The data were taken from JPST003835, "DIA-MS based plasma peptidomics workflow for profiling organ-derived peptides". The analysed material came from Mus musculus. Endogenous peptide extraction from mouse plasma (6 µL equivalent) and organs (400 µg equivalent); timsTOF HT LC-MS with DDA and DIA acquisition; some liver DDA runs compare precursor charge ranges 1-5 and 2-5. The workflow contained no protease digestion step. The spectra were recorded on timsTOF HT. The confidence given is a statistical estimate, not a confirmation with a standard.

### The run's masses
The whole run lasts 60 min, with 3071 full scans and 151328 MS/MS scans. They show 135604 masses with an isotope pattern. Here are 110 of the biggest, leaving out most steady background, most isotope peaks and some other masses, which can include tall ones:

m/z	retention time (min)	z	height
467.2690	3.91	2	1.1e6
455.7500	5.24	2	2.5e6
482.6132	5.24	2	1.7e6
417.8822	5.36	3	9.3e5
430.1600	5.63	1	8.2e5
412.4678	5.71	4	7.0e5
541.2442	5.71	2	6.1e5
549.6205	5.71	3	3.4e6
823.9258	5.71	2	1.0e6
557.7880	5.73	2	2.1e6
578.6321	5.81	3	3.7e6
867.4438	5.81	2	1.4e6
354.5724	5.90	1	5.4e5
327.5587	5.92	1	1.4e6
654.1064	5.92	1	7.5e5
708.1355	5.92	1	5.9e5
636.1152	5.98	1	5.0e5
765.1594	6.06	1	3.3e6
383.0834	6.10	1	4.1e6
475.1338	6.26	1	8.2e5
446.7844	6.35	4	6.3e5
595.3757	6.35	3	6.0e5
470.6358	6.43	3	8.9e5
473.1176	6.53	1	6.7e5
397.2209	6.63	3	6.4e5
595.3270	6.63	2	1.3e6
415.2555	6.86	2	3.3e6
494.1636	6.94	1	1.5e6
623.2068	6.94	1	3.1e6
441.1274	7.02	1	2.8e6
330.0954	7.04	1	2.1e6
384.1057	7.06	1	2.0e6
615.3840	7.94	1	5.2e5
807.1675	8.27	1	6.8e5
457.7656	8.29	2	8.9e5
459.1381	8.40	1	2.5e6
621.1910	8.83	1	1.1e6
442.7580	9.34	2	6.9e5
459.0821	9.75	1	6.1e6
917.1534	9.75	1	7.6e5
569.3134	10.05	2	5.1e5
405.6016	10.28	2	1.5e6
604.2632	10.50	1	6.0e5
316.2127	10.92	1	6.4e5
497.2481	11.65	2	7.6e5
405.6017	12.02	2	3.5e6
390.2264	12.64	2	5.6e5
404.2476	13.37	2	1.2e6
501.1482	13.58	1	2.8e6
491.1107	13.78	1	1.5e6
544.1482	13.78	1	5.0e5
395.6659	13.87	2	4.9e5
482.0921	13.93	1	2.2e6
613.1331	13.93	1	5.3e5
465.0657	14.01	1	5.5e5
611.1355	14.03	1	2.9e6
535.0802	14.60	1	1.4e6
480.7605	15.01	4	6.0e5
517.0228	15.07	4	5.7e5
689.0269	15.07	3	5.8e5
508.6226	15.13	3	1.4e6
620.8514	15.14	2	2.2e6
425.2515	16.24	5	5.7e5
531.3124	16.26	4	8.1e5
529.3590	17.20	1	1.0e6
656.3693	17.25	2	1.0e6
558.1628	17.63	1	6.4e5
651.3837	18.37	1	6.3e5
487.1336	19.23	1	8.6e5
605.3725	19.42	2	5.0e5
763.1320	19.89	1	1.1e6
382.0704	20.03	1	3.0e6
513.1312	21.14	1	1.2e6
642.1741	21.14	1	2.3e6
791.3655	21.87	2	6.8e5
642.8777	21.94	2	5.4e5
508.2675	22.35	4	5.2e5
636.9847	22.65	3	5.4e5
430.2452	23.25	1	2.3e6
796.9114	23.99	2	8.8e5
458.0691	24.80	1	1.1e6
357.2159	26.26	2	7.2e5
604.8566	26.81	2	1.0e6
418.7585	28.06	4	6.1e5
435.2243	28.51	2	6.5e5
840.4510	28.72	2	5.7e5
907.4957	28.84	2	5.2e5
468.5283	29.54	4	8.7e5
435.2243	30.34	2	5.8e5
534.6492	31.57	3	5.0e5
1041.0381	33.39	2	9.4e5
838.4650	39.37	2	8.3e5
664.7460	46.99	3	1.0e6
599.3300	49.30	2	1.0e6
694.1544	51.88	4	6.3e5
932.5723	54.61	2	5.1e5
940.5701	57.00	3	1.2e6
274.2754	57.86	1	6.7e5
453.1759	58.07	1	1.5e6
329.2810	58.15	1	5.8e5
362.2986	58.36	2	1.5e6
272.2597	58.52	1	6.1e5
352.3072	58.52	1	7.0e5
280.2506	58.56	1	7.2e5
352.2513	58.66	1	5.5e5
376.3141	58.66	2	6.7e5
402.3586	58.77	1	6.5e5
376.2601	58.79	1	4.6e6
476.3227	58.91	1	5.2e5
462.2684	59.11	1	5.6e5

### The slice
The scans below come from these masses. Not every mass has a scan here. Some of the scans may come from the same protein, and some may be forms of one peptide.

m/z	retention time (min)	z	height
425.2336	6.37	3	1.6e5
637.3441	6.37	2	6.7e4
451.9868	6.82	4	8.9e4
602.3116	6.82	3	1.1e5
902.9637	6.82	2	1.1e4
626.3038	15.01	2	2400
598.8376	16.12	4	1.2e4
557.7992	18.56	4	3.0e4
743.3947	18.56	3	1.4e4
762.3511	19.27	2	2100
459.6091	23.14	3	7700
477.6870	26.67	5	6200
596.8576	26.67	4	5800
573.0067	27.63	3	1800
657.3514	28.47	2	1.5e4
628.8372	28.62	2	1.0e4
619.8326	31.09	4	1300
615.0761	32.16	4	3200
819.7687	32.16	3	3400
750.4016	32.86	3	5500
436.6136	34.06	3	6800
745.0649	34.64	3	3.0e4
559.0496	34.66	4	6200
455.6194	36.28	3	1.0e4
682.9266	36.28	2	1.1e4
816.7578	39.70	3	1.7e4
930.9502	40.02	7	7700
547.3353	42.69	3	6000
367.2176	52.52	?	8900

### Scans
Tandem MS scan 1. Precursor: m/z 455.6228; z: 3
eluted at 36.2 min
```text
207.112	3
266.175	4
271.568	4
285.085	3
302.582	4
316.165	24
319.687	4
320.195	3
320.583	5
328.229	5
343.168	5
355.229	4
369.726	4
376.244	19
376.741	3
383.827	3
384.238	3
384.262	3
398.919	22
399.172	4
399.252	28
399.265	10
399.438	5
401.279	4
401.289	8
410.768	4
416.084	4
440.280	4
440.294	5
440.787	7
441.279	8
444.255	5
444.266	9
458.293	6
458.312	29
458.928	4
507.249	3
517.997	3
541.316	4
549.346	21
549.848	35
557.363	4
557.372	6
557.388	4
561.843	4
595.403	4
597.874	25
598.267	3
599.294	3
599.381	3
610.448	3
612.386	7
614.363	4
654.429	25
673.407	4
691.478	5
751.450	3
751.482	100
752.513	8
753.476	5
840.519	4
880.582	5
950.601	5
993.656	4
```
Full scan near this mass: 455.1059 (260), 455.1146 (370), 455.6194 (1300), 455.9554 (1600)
Interpreted peaks: 751.48 is y7, 458.31 is y4, 399.25 is y11 3+ M+1, 654.43 is y6, 597.87 is y11 2+, 316.17 is internal-PFA, 398.92 is y11 3+, 549.35 is y10 2+, 376.24 is y7 2+, 401.29 is y3, 441.28 is y4-NH3, 557.37 is y5, 440.29 is y8 2+, 950.60 is y9, 541.32 is internal-PFAKP, 614.36 is b6, 384.26 is y3-NH3
Candidate sequences:
* GIPFAKPPVGLLR (confidence 99%)
From: Pyrethroid hydrolase Ces2a (Ces2a, Q8QZR3)

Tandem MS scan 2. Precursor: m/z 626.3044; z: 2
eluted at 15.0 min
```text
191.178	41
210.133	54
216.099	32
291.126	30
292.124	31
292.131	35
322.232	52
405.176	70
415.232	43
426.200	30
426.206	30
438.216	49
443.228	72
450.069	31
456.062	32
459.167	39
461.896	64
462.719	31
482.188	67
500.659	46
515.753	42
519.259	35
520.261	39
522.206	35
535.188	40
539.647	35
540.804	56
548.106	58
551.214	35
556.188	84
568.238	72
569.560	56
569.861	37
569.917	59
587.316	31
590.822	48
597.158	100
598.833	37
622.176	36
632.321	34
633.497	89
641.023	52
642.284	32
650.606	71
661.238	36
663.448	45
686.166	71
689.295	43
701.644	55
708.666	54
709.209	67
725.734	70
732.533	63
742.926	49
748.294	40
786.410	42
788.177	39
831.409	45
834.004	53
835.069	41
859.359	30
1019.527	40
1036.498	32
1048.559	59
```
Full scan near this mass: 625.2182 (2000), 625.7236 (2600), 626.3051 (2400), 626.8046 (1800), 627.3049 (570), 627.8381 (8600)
Interpreted peaks: 568.24 is y5, 443.23 is b4, 405.18 is y4, 415.23 is a4, 551.21 is y5-NH3, 1036.50 is y9, 216.10 is b2, 291.13 is y3, 426.20 is b4-NH3
Candidate sequences:
* SQQVLQYNSAN (confidence 90%)
From: Thymidine kinase, cytosolic (Tk1, P04184)

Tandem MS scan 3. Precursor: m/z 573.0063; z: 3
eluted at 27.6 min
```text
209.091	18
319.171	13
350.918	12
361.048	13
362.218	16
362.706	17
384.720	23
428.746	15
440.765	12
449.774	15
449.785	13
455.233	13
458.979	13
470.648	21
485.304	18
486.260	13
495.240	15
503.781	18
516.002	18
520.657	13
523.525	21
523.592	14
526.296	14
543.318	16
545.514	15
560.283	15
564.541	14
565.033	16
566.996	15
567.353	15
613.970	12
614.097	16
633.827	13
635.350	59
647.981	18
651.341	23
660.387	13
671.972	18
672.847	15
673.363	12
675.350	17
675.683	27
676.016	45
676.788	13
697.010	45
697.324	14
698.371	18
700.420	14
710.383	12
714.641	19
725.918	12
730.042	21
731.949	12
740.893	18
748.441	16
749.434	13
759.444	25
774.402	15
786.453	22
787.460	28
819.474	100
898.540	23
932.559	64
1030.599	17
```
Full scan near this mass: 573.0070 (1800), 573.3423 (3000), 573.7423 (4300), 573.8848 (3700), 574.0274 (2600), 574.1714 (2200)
Interpreted peaks: 819.47 is y7, 932.56 is y8, 635.35 is y5, 759.44 is y13 2+, 898.54 is b8, 384.72 is b7-NH3 2+, 543.32 is b5, 748.44 is y6, 567.00 is precursor-H2O 3+, 449.77 is b8 2+, 526.30 is b5-NH3, 440.77 is b8-H2O 2+
Candidate sequences:
* AKSKQEILAINQVFK (confidence 90%)
From: Pyrethroid hydrolase Ces2a (Ces2a, Q8QZR3)

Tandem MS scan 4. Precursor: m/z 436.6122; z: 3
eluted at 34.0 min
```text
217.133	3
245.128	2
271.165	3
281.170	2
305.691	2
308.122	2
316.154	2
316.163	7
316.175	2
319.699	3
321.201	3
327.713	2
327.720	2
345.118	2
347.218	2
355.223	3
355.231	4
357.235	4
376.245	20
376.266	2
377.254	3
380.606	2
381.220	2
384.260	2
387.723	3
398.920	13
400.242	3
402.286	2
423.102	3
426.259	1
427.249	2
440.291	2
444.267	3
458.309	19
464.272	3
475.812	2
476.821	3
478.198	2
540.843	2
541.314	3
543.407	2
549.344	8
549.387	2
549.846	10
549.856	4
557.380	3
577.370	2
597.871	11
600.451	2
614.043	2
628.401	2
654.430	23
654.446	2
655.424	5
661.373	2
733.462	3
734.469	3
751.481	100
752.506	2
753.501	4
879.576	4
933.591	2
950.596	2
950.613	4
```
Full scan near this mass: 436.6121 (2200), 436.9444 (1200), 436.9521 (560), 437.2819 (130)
Compared with scan 1, the neutral mass is about 57.03 Da lighter. Recurring here: that scan's y6, y7, y7 2+, y8 2+, y9, y10 2+, y11 2+ and y11 3+.
Interpreted peaks: 751.48 is y7, 654.43 is y6, 376.25 is y7 2+, 458.31 is y4, 398.92 is y11 3+, 597.87 is y11 2+, 549.85 is y10 2+ M+1, 549.34 is y10 2+, 316.16 is internal-PFA, 950.61 is y9, 879.58 is y8, 541.31 is internal-PFAKP, 217.13 is internal-PF-CO, 557.38 is y5, 475.81 is y9 2+, 327.72 is y6 2+, 384.26 is y3-NH3, 440.29 is y8 2+, 245.13 is internal-PF, 577.37 is internal-PPVGLL, 933.59 is y9-NH3
Candidate sequences:
* IPFAKPPVGLLR (confidence 99%)
From: Pyrethroid hydrolase Ces2a (Ces2a, Q8QZR3)

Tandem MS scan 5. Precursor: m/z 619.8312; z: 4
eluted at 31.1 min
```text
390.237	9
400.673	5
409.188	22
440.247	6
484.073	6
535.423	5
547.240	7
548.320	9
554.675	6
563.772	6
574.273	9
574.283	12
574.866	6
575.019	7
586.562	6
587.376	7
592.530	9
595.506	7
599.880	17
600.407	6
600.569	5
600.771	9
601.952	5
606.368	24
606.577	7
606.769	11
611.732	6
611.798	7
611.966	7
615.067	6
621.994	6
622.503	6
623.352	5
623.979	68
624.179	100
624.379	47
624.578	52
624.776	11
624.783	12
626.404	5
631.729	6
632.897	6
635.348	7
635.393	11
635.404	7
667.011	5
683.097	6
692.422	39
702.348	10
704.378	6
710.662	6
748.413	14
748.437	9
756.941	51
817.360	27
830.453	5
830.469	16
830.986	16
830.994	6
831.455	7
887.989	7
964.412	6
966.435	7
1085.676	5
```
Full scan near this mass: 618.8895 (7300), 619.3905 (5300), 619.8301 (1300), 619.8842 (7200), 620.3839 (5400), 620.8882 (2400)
Interpreted peaks: 756.94 is y13 2+, 692.42 is y12 2+, 817.36 is b7, 409.19 is b7 2+, 599.88 is y10 2+, 830.47 is y14 2+, 635.39 is y11 2+, 702.35 is b6, 748.44 is y13-NH3 2+, 390.24 is y3, 574.27 is b5, 887.99 is y15 2+, 547.24 is b9 2+, 964.41 is b8, 1085.68 is y9, 626.40 is y11-H2O 2+, 400.67 is b7-NH3 2+
Candidate sequences:
* MRASQQDFENALNQVKLLKKD (confidence 90%)
From: Enoyl-CoA delta isomerase 2 (Eci2, Q9WUR2)

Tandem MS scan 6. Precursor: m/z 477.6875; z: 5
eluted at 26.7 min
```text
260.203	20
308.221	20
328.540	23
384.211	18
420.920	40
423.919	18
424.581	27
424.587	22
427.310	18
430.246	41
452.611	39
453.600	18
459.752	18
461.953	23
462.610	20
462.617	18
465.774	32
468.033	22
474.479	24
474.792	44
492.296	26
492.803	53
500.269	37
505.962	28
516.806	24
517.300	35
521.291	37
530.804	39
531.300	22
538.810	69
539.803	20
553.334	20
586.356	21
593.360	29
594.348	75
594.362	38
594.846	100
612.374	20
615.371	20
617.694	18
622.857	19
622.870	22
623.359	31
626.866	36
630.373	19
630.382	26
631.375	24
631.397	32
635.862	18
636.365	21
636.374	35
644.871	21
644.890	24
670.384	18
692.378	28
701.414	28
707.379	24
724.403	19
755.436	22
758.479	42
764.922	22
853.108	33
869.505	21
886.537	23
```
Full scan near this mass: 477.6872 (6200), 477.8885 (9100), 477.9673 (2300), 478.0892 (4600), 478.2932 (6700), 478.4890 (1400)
Interpreted peaks: 594.85 is b9 2+ M+1, 594.35 is b9 2+, 758.48 is y6, 430.25 is b10 3+, 521.29 is b8-H2O 2+, 500.27 is y4-NH3, 517.30 is y4, 701.41 is b11 2+, 630.38 is y5, 492.30 is y8 2+, 886.54 is y7, 328.54 is y8 3+, 755.44 is b6-NH3, 636.37 is b10-NH3 2+, 644.87 is b10 2+, 869.51 is y7-NH3, 612.37 is y5-H2O, 724.40 is internal-PQKIQE, 635.86 is b10-H2O 2+
Candidate sequences:
* ARRLQFWTKTLPQKIQELK (confidence 90%)
From: Pyrethroid hydrolase Ces2a (Ces2a, Q8QZR3) (or a close relative)

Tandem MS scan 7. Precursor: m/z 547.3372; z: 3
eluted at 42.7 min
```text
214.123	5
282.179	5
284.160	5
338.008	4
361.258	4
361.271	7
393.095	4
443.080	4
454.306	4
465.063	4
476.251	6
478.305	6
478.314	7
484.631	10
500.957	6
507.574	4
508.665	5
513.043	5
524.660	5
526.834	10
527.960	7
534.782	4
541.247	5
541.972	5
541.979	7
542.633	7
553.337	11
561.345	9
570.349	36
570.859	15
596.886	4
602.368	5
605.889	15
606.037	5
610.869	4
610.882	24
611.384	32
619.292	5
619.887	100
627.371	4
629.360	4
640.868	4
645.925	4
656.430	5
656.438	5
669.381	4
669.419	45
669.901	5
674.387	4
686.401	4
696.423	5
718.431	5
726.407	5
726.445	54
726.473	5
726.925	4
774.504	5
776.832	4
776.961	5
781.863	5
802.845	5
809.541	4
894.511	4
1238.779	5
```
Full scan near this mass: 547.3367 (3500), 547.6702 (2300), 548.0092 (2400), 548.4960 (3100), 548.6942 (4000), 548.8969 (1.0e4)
Interpreted peaks: 619.89 is b11 2+, 726.45 is b13 2+, 669.42 is b12 2+, 570.35 is b10 2+, 611.38 is b11-H2O 2+ M+1, 610.88 is b11-H2O 2+, 526.83 is b9 2+, 561.35 is b10-H2O 2+, 478.31 is b4-NH3, 478.31 is b8 2+, 1238.78 is b11, 284.16 is internal-PSV, 361.26 is b6 2+
Candidate sequences:
* KPRLLLFSPSVVNLG (confidence 99%)
From: Complement C4-A (C4a, A0AAQ4VMX2) (or a close relative)

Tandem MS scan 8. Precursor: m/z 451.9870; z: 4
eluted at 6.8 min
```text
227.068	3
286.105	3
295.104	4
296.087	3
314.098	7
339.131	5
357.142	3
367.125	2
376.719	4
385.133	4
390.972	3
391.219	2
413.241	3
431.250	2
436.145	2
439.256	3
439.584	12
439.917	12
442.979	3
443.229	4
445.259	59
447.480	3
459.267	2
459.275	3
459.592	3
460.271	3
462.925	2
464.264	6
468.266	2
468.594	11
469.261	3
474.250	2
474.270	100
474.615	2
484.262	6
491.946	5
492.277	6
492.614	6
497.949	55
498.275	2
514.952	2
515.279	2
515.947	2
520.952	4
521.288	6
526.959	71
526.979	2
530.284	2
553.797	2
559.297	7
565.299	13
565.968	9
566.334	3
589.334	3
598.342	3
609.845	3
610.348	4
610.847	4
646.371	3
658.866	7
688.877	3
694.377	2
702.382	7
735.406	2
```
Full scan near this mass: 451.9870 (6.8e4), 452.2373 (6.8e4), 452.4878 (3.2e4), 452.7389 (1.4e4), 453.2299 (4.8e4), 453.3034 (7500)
Interpreted peaks: 474.27 is y12 3+, 526.96 is y14 3+, 445.26 is y11 3+, 497.95 is y13 3+, 565.30 is y15 3+, 658.87 is y11-NH3 2+, 314.10 is b3, 702.38 is y12-NH3 2+, 484.26 is y8 2+, 385.13 is b4, 610.85 is y10-NH3 2+ M+1, 610.35 is y10-NH3 2+, 376.72 is y6 2+, 296.09 is b3-H2O, 286.11 is a3, 598.34 is y5-NH3, 609.85 is y10-H2O 2+, 447.48 is precursor-H2O 4+, 227.07 is b2, 357.14 is a4, 553.80 is y9-NH3 2+, 367.13 is b4-H2O, 735.41 is y6-NH3, 459.27 is y4
Candidate sequences:
* [-17.0265]-QDSASPIRNTHRGQVR (confidence 99%)
From: Pyrethroid hydrolase Ces2a (Ces2a, Q8QZR3)

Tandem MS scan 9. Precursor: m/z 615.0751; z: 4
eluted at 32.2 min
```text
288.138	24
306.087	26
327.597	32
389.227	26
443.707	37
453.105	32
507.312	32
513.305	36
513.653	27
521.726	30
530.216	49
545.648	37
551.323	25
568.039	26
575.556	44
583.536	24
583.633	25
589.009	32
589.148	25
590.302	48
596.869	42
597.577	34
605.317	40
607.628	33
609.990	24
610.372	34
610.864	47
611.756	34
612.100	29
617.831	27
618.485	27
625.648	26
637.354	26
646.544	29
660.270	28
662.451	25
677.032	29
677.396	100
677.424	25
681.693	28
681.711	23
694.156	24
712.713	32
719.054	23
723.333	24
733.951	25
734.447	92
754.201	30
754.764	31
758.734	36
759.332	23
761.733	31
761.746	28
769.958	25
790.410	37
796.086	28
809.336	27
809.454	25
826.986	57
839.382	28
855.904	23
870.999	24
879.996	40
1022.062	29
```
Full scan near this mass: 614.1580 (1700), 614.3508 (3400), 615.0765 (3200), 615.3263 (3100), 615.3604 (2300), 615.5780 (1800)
Interpreted peaks: 677.40 is y12 2+, 530.22 is b5, 575.56 is y20 4+, 513.31 is y14 3+, 1022.06 is y18 2+, 660.27 is b6-NH3, 681.69 is y18 3+, 796.09 is y21 3+, 551.32 is y15 3+, 733.95 is y13 2+
Candidate sequences:
* ASQQDFENALNQVKLLKKDPGN (confidence 90%)
From: Enoyl-CoA delta isomerase 2 (Eci2, Q9WUR2)

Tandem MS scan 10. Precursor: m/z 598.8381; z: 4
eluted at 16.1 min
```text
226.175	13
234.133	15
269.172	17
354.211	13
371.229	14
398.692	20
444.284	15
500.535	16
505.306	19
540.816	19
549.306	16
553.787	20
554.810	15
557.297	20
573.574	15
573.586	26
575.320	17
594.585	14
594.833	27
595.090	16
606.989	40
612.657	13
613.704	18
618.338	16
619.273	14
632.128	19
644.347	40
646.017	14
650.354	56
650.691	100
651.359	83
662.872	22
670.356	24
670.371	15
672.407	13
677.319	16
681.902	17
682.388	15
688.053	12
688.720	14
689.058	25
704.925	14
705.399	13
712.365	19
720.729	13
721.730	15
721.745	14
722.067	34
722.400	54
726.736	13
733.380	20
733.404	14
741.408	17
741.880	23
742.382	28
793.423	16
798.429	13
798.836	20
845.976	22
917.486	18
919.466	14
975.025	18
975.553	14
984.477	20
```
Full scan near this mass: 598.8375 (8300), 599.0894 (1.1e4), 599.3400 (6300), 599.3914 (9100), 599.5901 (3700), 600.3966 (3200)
Interpreted peaks: 650.69 is y17 3+ M+1, 650.35 is y17 3+, 722.40 is y19 3+ M+2, 722.07 is y19 3+ M+1, 742.38 is y13 2+ M+1, 594.83 is precursor-NH3 4+ M+1, 741.88 is y13 2+, 984.48 is y9, 733.38 is y13-NH3 2+, 712.37 is y6, 917.49 is y16-H2O 2+, 975.03 is y17 2+, 575.32 is y15 3+, 573.57 is y20 4+, 444.28 is b4, 721.73 is y19 3+, 594.59 is precursor-NH3 4+, 704.93 is b12 2+, 798.43 is y14 2+, 688.05 is y18 3+
Candidate sequences:
* TKTLPQKIQELKGSQDKHAEL (confidence 90%)
From: Pyrethroid hydrolase Ces2a (Ces2a, Q8QZR3)

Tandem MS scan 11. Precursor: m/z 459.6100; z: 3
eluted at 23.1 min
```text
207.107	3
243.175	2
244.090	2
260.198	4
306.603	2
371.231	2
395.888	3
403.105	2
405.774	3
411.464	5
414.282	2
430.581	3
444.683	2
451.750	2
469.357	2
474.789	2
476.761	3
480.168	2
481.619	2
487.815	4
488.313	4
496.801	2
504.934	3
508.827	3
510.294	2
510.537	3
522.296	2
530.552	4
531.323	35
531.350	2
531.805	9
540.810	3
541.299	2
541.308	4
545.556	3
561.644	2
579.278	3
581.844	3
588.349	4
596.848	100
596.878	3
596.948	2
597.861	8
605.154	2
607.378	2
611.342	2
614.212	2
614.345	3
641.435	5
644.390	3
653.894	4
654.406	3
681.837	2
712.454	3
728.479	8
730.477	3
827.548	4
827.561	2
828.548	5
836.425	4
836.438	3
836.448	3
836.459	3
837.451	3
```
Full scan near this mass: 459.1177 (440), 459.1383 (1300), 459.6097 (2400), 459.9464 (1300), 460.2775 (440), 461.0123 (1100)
Interpreted peaks: 596.85 is y10 2+, 531.32 is y9 2+, 728.48 is y6, 641.44 is y5, 488.31 is y8 2+ M+1, 260.20 is y2, 487.82 is y8 2+, 827.55 is y7, 614.35 is b11-H2O 2+, 644.39 is y11-H2O 2+, 414.28 is y7 2+, 243.18 is y4 2+
Candidate sequences:
* AIMSFVSRKPKL (confidence 99%)
From: Enoyl-CoA delta isomerase 2 (Eci2, Q9WUR2)

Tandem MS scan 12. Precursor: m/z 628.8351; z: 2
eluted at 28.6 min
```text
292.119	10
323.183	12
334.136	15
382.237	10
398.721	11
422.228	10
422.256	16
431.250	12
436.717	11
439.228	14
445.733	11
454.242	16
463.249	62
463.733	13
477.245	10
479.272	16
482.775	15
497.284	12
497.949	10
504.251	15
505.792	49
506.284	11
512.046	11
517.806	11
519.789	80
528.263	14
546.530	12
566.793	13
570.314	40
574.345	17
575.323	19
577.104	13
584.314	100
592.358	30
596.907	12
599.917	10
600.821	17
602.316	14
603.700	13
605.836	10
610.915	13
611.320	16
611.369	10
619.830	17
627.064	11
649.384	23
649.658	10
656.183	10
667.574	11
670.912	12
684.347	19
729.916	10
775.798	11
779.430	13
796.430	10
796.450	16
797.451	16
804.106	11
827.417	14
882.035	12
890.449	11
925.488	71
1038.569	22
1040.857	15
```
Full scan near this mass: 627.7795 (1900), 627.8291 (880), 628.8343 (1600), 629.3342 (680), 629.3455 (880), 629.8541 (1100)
Interpreted peaks: 584.31 is b11 2+, 519.79 is b10 2+, 925.49 is b9, 463.25 is b9 2+, 592.36 is b6, 649.38 is b7, 1038.57 is b10, 575.32 is b6-NH3, 574.35 is b6-H2O, 619.83 is precursor-H2O 2+, 454.24 is b9-H2O 2+, 422.26 is b4, 797.45 is b8 M+1, 796.45 is b8, 479.27 is b5, 779.43 is b8-NH3, 323.18 is b3, 398.72 is b8 2+
Candidate sequences:
* GHKVGLGFELEA (confidence 99%)
From: Non-selective voltage-gated ion channel VDAC3 (Vdac3, Q60931)

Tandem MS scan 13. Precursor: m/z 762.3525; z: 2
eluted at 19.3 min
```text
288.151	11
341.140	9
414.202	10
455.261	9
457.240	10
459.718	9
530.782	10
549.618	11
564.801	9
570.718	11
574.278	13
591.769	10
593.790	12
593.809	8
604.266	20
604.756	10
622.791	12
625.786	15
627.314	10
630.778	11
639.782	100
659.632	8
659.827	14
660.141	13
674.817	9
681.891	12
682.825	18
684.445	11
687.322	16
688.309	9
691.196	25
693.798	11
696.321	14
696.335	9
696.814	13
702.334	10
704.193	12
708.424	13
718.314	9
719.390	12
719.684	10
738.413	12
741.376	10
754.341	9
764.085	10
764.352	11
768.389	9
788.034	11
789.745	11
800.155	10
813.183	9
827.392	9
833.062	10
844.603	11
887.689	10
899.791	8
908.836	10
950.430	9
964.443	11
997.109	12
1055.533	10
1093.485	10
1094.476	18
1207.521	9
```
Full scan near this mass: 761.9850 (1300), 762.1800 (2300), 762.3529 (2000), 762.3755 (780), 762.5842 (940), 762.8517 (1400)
Interpreted peaks: 639.78 is b11 2+, 604.27 is b10 2+, 687.32 is b12-H2O 2+, 696.32 is b12 2+, 574.28 is b5, 964.44 is b8, 288.15 is b2, 630.78 is b11-H2O 2+, 1093.49 is b9, 702.33 is b6, 414.20 is y4-NH3, 688.31 is y12-NH3 2+, 950.43 is y8, 1207.52 is b10
Candidate sequences:
* MRASQQDFENALN (confidence 99%)
From: Enoyl-CoA delta isomerase 2 (Eci2, Q9WUR2)

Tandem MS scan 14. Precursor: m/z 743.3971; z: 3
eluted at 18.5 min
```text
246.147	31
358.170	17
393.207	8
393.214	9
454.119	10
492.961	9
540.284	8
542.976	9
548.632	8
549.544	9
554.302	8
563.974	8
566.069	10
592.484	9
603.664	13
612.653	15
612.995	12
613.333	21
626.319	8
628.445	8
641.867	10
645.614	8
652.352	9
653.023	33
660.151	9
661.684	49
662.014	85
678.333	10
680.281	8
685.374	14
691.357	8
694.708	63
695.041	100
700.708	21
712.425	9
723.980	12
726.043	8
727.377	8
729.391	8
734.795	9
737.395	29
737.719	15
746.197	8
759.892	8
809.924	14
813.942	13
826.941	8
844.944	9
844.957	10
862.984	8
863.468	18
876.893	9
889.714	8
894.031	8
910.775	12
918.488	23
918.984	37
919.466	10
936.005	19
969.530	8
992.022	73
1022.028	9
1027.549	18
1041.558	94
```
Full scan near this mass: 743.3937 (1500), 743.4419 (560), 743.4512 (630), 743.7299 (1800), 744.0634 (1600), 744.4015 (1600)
Interpreted peaks: 1041.56 is b19 2+, 992.02 is b18 2+, 918.98 is b17 2+ M+1, 246.15 is y2, 737.40 is precursor-H2O 3+, 918.49 is b17 2+, 936.01 is y16 2+, 358.17 is b4, 737.72 is precursor-NH3 3+, 393.21 is y3, 1022.03 is y18 2+, 844.94 is b16 2+, 540.28 is y4
Candidate sequences:
* GKGDPKKPRGKMSSYAFFVQ (confidence 90%)
From: High mobility group protein B1 (Hmgb1, P63158)

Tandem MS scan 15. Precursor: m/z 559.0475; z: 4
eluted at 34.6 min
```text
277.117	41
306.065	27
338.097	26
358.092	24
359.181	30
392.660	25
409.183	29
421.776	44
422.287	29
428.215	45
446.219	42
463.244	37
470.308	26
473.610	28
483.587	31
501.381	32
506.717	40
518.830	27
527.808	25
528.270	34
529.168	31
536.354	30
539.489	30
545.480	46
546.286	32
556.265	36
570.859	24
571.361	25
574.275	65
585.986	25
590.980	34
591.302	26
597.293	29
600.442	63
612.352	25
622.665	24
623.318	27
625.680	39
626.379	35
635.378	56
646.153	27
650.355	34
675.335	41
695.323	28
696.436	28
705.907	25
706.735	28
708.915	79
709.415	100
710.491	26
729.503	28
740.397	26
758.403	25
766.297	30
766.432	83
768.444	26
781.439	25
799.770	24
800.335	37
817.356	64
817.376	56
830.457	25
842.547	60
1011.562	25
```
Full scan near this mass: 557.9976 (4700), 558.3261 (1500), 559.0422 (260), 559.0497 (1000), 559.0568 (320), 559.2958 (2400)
Compared with scan 5, this peptide measures about 243.13 Da lighter. Shared peaks include scan 5's b5, b7 and b7 2+. Moved by the same mass, divided by the ion's charge: scan 5's y9 to 842.55 (y7 here), y12 2+ to 570.86 (y10 2+ here), y13 2+ to 635.38 (y11 2+ here), y14 2+ to 708.92 (y12 2+ here), y15 2+ to 766.43 (y13 2+ here).
Interpreted peaks: 709.42 is y12 2+ M+1, 766.43 is y13 2+, 708.92 is y12 2+, 574.28 is b5, 817.36 is b7, 600.44 is y5, 842.55 is y7, 817.38 is b14 2+, 635.38 is y11 2+, 428.22 is b4-H2O, 421.78 is y7 2+, 446.22 is b4, 277.12 is internal-FE, 625.68 is y16 3+, 800.34 is b7-NH3, 556.27 is b5-H2O, 626.38 is y11-H2O 2+, 501.38 is y4, 546.29 is a5, 359.18 is b3, 409.18 is b7 2+, 830.46 is y14 2+, 571.36 is y10 2+ M+1, 570.86 is y10 2+
Candidate sequences:
* MRASQQDFENALNQVKLLK (confidence 99%)
From: Enoyl-CoA delta isomerase 2 (Eci2, Q9WUR2)

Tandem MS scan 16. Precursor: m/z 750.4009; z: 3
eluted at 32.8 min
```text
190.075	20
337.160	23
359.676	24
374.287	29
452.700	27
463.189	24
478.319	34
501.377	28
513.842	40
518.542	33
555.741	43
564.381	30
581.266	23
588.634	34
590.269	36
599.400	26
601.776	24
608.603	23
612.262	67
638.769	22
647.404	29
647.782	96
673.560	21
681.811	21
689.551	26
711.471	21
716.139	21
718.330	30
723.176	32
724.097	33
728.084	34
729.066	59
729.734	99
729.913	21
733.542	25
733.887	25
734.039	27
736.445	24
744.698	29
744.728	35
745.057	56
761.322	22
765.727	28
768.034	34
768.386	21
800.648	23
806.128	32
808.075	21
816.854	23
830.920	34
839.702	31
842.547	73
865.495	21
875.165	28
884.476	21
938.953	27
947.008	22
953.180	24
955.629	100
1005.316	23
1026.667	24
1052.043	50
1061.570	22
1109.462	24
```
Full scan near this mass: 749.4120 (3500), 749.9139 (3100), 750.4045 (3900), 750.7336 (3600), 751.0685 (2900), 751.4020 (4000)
Interpreted peaks: 955.63 is y8, 647.78 is b11 2+, 842.55 is y7, 612.26 is b10 2+, 729.07 is precursor-CH4SO 3+, 745.06 is precursor-NH3 3+ M+1, 1052.04 is b18 2+, 513.84 is y9 2+, 590.27 is b5, 744.73 is precursor-NH3 3+, 478.32 is y8 2+, 718.33 is b6, 501.38 is y4, 938.95 is b16 2+, 1109.46 is b9, 1026.67 is y9, 816.85 is b14-NH3 2+, 638.77 is b11-H2O 2+, 711.47 is y6-NH3
Candidate sequences:
* M[+15.9949]RASQQDFENALNQVKLLK (confidence 99%)
From: Enoyl-CoA delta isomerase 2 (Eci2, Q9WUR2)

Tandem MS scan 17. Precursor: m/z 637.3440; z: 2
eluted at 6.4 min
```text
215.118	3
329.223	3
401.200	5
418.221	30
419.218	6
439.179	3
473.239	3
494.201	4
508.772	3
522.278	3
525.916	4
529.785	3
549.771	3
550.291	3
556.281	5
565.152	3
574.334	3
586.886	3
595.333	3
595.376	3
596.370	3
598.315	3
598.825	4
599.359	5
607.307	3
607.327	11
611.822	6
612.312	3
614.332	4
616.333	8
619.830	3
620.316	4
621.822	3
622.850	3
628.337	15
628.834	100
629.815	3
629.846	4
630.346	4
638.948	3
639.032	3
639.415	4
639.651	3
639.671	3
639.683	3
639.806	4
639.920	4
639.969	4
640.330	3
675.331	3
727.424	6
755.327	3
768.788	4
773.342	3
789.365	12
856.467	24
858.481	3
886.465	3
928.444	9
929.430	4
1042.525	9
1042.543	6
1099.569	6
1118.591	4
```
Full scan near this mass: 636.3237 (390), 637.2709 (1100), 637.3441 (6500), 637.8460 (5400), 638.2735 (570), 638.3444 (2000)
Interpreted peaks: 628.83 is precursor-NH3 2+, 418.22 is y3, 856.47 is b7, 628.34 is precursor-H2O 2+, 789.37 is y6, 928.44 is y7-NH3, 1099.57 is b9, 1042.54 is b8, 727.42 is b6, 401.20 is y3-NH3, 599.36 is b5, 329.22 is b3, 550.29 is b9 2+, 675.33 is y5, 215.12 is y2-NH3, 473.24 is y7 2+, 529.79 is y8 2+
Candidate sequences:
* SKLRNQEWGR (confidence 99%)
From: Acyl-coenzyme A synthetase ACSM5, mitochondrial (Acsm5, Q8BGA8)

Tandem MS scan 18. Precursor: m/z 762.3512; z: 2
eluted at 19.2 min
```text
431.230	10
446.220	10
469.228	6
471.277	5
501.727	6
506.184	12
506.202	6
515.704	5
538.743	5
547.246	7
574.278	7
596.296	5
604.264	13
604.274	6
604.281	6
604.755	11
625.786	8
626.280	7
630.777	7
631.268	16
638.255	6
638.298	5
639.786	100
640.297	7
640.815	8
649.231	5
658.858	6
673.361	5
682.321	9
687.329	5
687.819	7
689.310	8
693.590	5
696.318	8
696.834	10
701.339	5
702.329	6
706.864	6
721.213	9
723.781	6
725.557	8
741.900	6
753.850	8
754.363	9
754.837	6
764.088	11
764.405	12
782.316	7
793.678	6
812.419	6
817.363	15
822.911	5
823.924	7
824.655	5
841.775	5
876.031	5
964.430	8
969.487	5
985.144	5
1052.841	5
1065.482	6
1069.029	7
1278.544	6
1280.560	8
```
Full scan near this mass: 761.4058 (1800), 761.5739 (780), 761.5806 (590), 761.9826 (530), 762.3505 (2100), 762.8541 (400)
The same precursor as scan 13 and at about the same time. Recurring here: that scan's b5, b6, b8, b10 2+, b11 2+ and b12 2+.
Interpreted peaks: 639.79 is b11 2+, 631.27 is b11-NH3 2+, 817.36 is b7, 604.26 is b10 2+, 446.22 is b4, 431.23 is y4, 696.83 is y12 2+, 696.32 is b12 2+, 753.85 is precursor-NH3 2+, 964.43 is b8, 547.25 is b9 2+, 687.82 is b12-NH3 2+, 574.28 is b5, 630.78 is b11-H2O 2+, 702.33 is b6, 1278.54 is b11, 687.33 is b12-H2O 2+
Candidate sequences:
* MRASQQDFENALN (confidence 99%)
From: Enoyl-CoA delta isomerase 2 (Eci2, Q9WUR2)

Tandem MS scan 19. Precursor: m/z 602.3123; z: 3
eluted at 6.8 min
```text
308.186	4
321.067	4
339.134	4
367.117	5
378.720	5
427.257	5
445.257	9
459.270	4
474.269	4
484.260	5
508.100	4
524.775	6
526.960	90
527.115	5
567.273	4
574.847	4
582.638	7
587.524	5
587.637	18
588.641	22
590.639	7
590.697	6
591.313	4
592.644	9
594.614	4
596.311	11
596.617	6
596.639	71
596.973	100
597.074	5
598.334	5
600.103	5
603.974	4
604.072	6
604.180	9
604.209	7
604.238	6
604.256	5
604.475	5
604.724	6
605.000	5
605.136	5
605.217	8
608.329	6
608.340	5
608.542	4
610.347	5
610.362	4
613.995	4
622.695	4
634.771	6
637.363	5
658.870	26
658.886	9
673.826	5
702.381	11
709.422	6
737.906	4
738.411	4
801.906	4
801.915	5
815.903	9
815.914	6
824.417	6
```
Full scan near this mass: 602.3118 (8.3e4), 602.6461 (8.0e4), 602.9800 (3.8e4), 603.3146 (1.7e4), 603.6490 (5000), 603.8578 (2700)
Interpreted peaks: 596.97 is precursor-NH3 3+ M+1, 596.64 is precursor-NH3 3+, 658.87 is y11-NH3 2+, 596.31 is precursor-H2O 3+, 702.38 is y12-NH3 2+, 815.90 is b15 2+, 598.33 is y5-NH3, 673.83 is b12 2+, 484.26 is y8 2+, 459.27 is y4, 738.41 is y13-NH3 2+ M+1, 308.19 is y5 2+, 737.91 is y13-NH3 2+
Candidate sequences:
* [-17.0265]-QDSASPIRNTHRGQVR (confidence 90%)
From: Pyrethroid hydrolase Ces2a (Ces2a, Q8QZR3)

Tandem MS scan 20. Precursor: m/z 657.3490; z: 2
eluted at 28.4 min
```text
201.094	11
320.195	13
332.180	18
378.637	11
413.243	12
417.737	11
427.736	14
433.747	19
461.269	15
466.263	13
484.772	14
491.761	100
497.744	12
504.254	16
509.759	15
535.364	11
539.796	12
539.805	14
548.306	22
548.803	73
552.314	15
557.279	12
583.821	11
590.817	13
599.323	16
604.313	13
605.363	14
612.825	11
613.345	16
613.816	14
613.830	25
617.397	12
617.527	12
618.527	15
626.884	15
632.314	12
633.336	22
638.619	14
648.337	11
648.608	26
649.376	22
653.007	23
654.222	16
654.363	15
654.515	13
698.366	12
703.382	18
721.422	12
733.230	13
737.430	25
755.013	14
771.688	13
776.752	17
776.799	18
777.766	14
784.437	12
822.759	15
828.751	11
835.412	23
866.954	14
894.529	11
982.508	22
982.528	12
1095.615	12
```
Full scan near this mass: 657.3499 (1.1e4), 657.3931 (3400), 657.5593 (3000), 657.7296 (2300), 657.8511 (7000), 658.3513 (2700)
Compared with scan 12, the neutral mass is about 57.03 Da heavier. Moved by the same mass, divided by the ion's charge: scan 12's b6 to 649.38 (b7 here), b9 to 982.51 (b10 here), b9 2+ to 491.76 (b10 2+ here), b10 to 1095.62 (b11 here), b10 2+ to 548.31 (b11 2+ here).
Interpreted peaks: 491.76 is b10 2+, 835.41 is y8, 548.31 is b11 2+, 649.38 is b7, 982.51 is b10, 332.18 is y3, 461.27 is b5-H2O, 604.31 is b12-NH3 2+, 1095.62 is b11, 539.80 is b11-NH3 2+, 648.34 is precursor-H2O 2+, 612.83 is b12 2+
Candidate sequences:
* GGHKVGLGFELEA (confidence 90%)
From: Non-selective voltage-gated ion channel VDAC3 (Vdac3, Q60931)

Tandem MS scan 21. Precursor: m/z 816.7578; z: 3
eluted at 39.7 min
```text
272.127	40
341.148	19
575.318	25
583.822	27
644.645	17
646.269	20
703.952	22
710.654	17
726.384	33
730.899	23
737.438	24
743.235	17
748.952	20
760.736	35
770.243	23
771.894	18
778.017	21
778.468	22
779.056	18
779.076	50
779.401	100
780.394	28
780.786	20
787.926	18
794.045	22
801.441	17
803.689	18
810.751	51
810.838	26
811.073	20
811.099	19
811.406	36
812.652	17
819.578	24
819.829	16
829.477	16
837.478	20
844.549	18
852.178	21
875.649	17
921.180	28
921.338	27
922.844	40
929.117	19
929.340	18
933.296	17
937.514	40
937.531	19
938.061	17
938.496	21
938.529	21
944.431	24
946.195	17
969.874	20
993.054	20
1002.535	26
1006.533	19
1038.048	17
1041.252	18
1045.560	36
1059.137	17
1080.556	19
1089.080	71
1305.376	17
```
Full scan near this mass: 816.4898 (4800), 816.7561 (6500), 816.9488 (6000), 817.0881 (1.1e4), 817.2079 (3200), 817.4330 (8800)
Interpreted peaks: 1089.08 is y20 2+, 810.75 is precursor-H2O 3+, 779.08 is y22 3+, 272.13 is b3, 937.51 is y17 2+, 1045.56 is y19 2+, 811.41 is precursor-NH3 3+ M+1, 726.38 is y20 3+, 737.44 is y13 2+, 646.27 is b7, 811.07 is precursor-NH3 3+, 837.48 is y15 2+, 341.15 is b4-H2O, 1080.56 is y20-NH3 2+
Candidate sequences:
* [+42.0106]-AGTSSEAEAEALAAARERSRLFL (confidence 90%)
From: EKC/KEOPS complex subunit Tp53rkb (Tp53rkb, Q99PW4)

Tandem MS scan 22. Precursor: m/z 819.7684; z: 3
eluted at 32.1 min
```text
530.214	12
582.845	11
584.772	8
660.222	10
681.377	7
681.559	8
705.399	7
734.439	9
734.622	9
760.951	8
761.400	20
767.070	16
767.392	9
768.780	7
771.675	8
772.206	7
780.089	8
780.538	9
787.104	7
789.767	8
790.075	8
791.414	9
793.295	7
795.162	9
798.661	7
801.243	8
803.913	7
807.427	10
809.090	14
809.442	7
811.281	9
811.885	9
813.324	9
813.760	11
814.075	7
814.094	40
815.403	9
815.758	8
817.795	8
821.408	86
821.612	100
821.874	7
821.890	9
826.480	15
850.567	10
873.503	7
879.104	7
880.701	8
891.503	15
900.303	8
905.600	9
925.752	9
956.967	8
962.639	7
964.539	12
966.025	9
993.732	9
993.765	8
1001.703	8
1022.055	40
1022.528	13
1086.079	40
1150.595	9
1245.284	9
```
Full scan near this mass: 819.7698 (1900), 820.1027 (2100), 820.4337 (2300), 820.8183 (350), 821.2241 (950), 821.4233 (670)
Interpreted peaks: 1086.08 is b19 2+, 1022.06 is y18 2+, 814.09 is precursor-NH3 3+, 767.07 is y20 3+, 826.48 is y15 2+, 964.54 is y17 2+, 530.21 is b5, 813.76 is precursor-H2O 3+, 760.95 is y14-NH3 2+
Candidate sequences:
* ASQQDFENALNQVKLLKKDPGN (confidence 60%)
From: Enoyl-CoA delta isomerase 2 (Eci2, Q9WUR2), if the peptide is right

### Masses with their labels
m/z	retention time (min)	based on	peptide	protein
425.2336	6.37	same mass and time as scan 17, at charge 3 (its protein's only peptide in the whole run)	SKLRNQEWGR	Acsm5 (rests on one peptide)
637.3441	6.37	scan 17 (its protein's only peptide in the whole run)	SKLRNQEWGR	Acsm5 (rests on one peptide)
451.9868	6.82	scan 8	[-17.0265]-QDSASPIRNTHRGQVR	Ces2a
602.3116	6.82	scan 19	[-17.0265]-QDSASPIRNTHRGQVR	Ces2a
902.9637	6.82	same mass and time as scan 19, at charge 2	[-17.0265]-QDSASPIRNTHRGQVR	Ces2a
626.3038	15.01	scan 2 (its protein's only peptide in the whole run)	SQQVLQYNSAN	Tk1 (rests on one peptide)
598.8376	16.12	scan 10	TKTLPQKIQELKGSQDKHAEL	Ces2a
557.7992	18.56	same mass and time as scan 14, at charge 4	GKGDPKKPRGKMSSYAFFVQ	Hmgb1
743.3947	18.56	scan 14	GKGDPKKPRGKMSSYAFFVQ	Hmgb1
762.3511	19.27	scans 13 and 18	MRASQQDFENALN	Eci2
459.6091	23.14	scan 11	AIMSFVSRKPKL	Eci2
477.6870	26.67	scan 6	ARRLQFWTKTLPQKIQELK	Ces2a (or a close relative)
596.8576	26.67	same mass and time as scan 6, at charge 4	ARRLQFWTKTLPQKIQELK	Ces2a (or a close relative)
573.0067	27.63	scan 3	AKSKQEILAINQVFK	Ces2a
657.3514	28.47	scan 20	GGHKVGLGFELEA	Vdac3
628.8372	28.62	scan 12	GHKVGLGFELEA	Vdac3
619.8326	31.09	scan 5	MRASQQDFENALNQVKLLKKD	Eci2
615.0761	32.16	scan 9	ASQQDFENALNQVKLLKKDPGN	Eci2
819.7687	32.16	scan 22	ASQQDFENALNQVKLLKKDPGN (uncertain)	Eci2, if the peptide is right
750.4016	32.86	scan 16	M[+15.9949]RASQQDFENALNQVKLLK	Eci2
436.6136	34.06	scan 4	IPFAKPPVGLLR	Ces2a
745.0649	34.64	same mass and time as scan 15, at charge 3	MRASQQDFENALNQVKLLK	Eci2
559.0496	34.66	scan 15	MRASQQDFENALNQVKLLK	Eci2
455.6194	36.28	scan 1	GIPFAKPPVGLLR	Ces2a
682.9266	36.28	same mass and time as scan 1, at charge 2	GIPFAKPPVGLLR	Ces2a
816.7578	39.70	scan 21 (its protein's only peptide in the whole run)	[+42.0106]-AGTSSEAEAEALAAARERSRLFL	Tp53rkb (rests on one peptide)
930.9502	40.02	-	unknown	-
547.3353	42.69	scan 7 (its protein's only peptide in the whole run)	KPRLLLFSPSVVNLG	C4a (or a close relative) (rests on one peptide)
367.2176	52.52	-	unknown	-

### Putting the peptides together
- Scans 1, 3, 4, 6, 8, 10 and 19: 6 peptides of Pyrethroid hydrolase Ces2a (Ces2a, Q8QZR3). These scans cover residues 27-42, 60-72, 293-307 and 531-558 of its 558 residues. 1 of the peptides could also come from a close relative.
- Scans 5, 9, 11, 13, 15, 16 and 18: 5 peptides of Enoyl-CoA delta isomerase 2 (Eci2, Q9WUR2). These scans cover residues 34-57 and 380-391 of its 391 residues. Scan 22 may belong here too.
- Scans 12 and 20: 2 peptides of Non-selective voltage-gated ion channel VDAC3 (Vdac3, Q60931). These scans cover residues 271-283 of its 283 residues.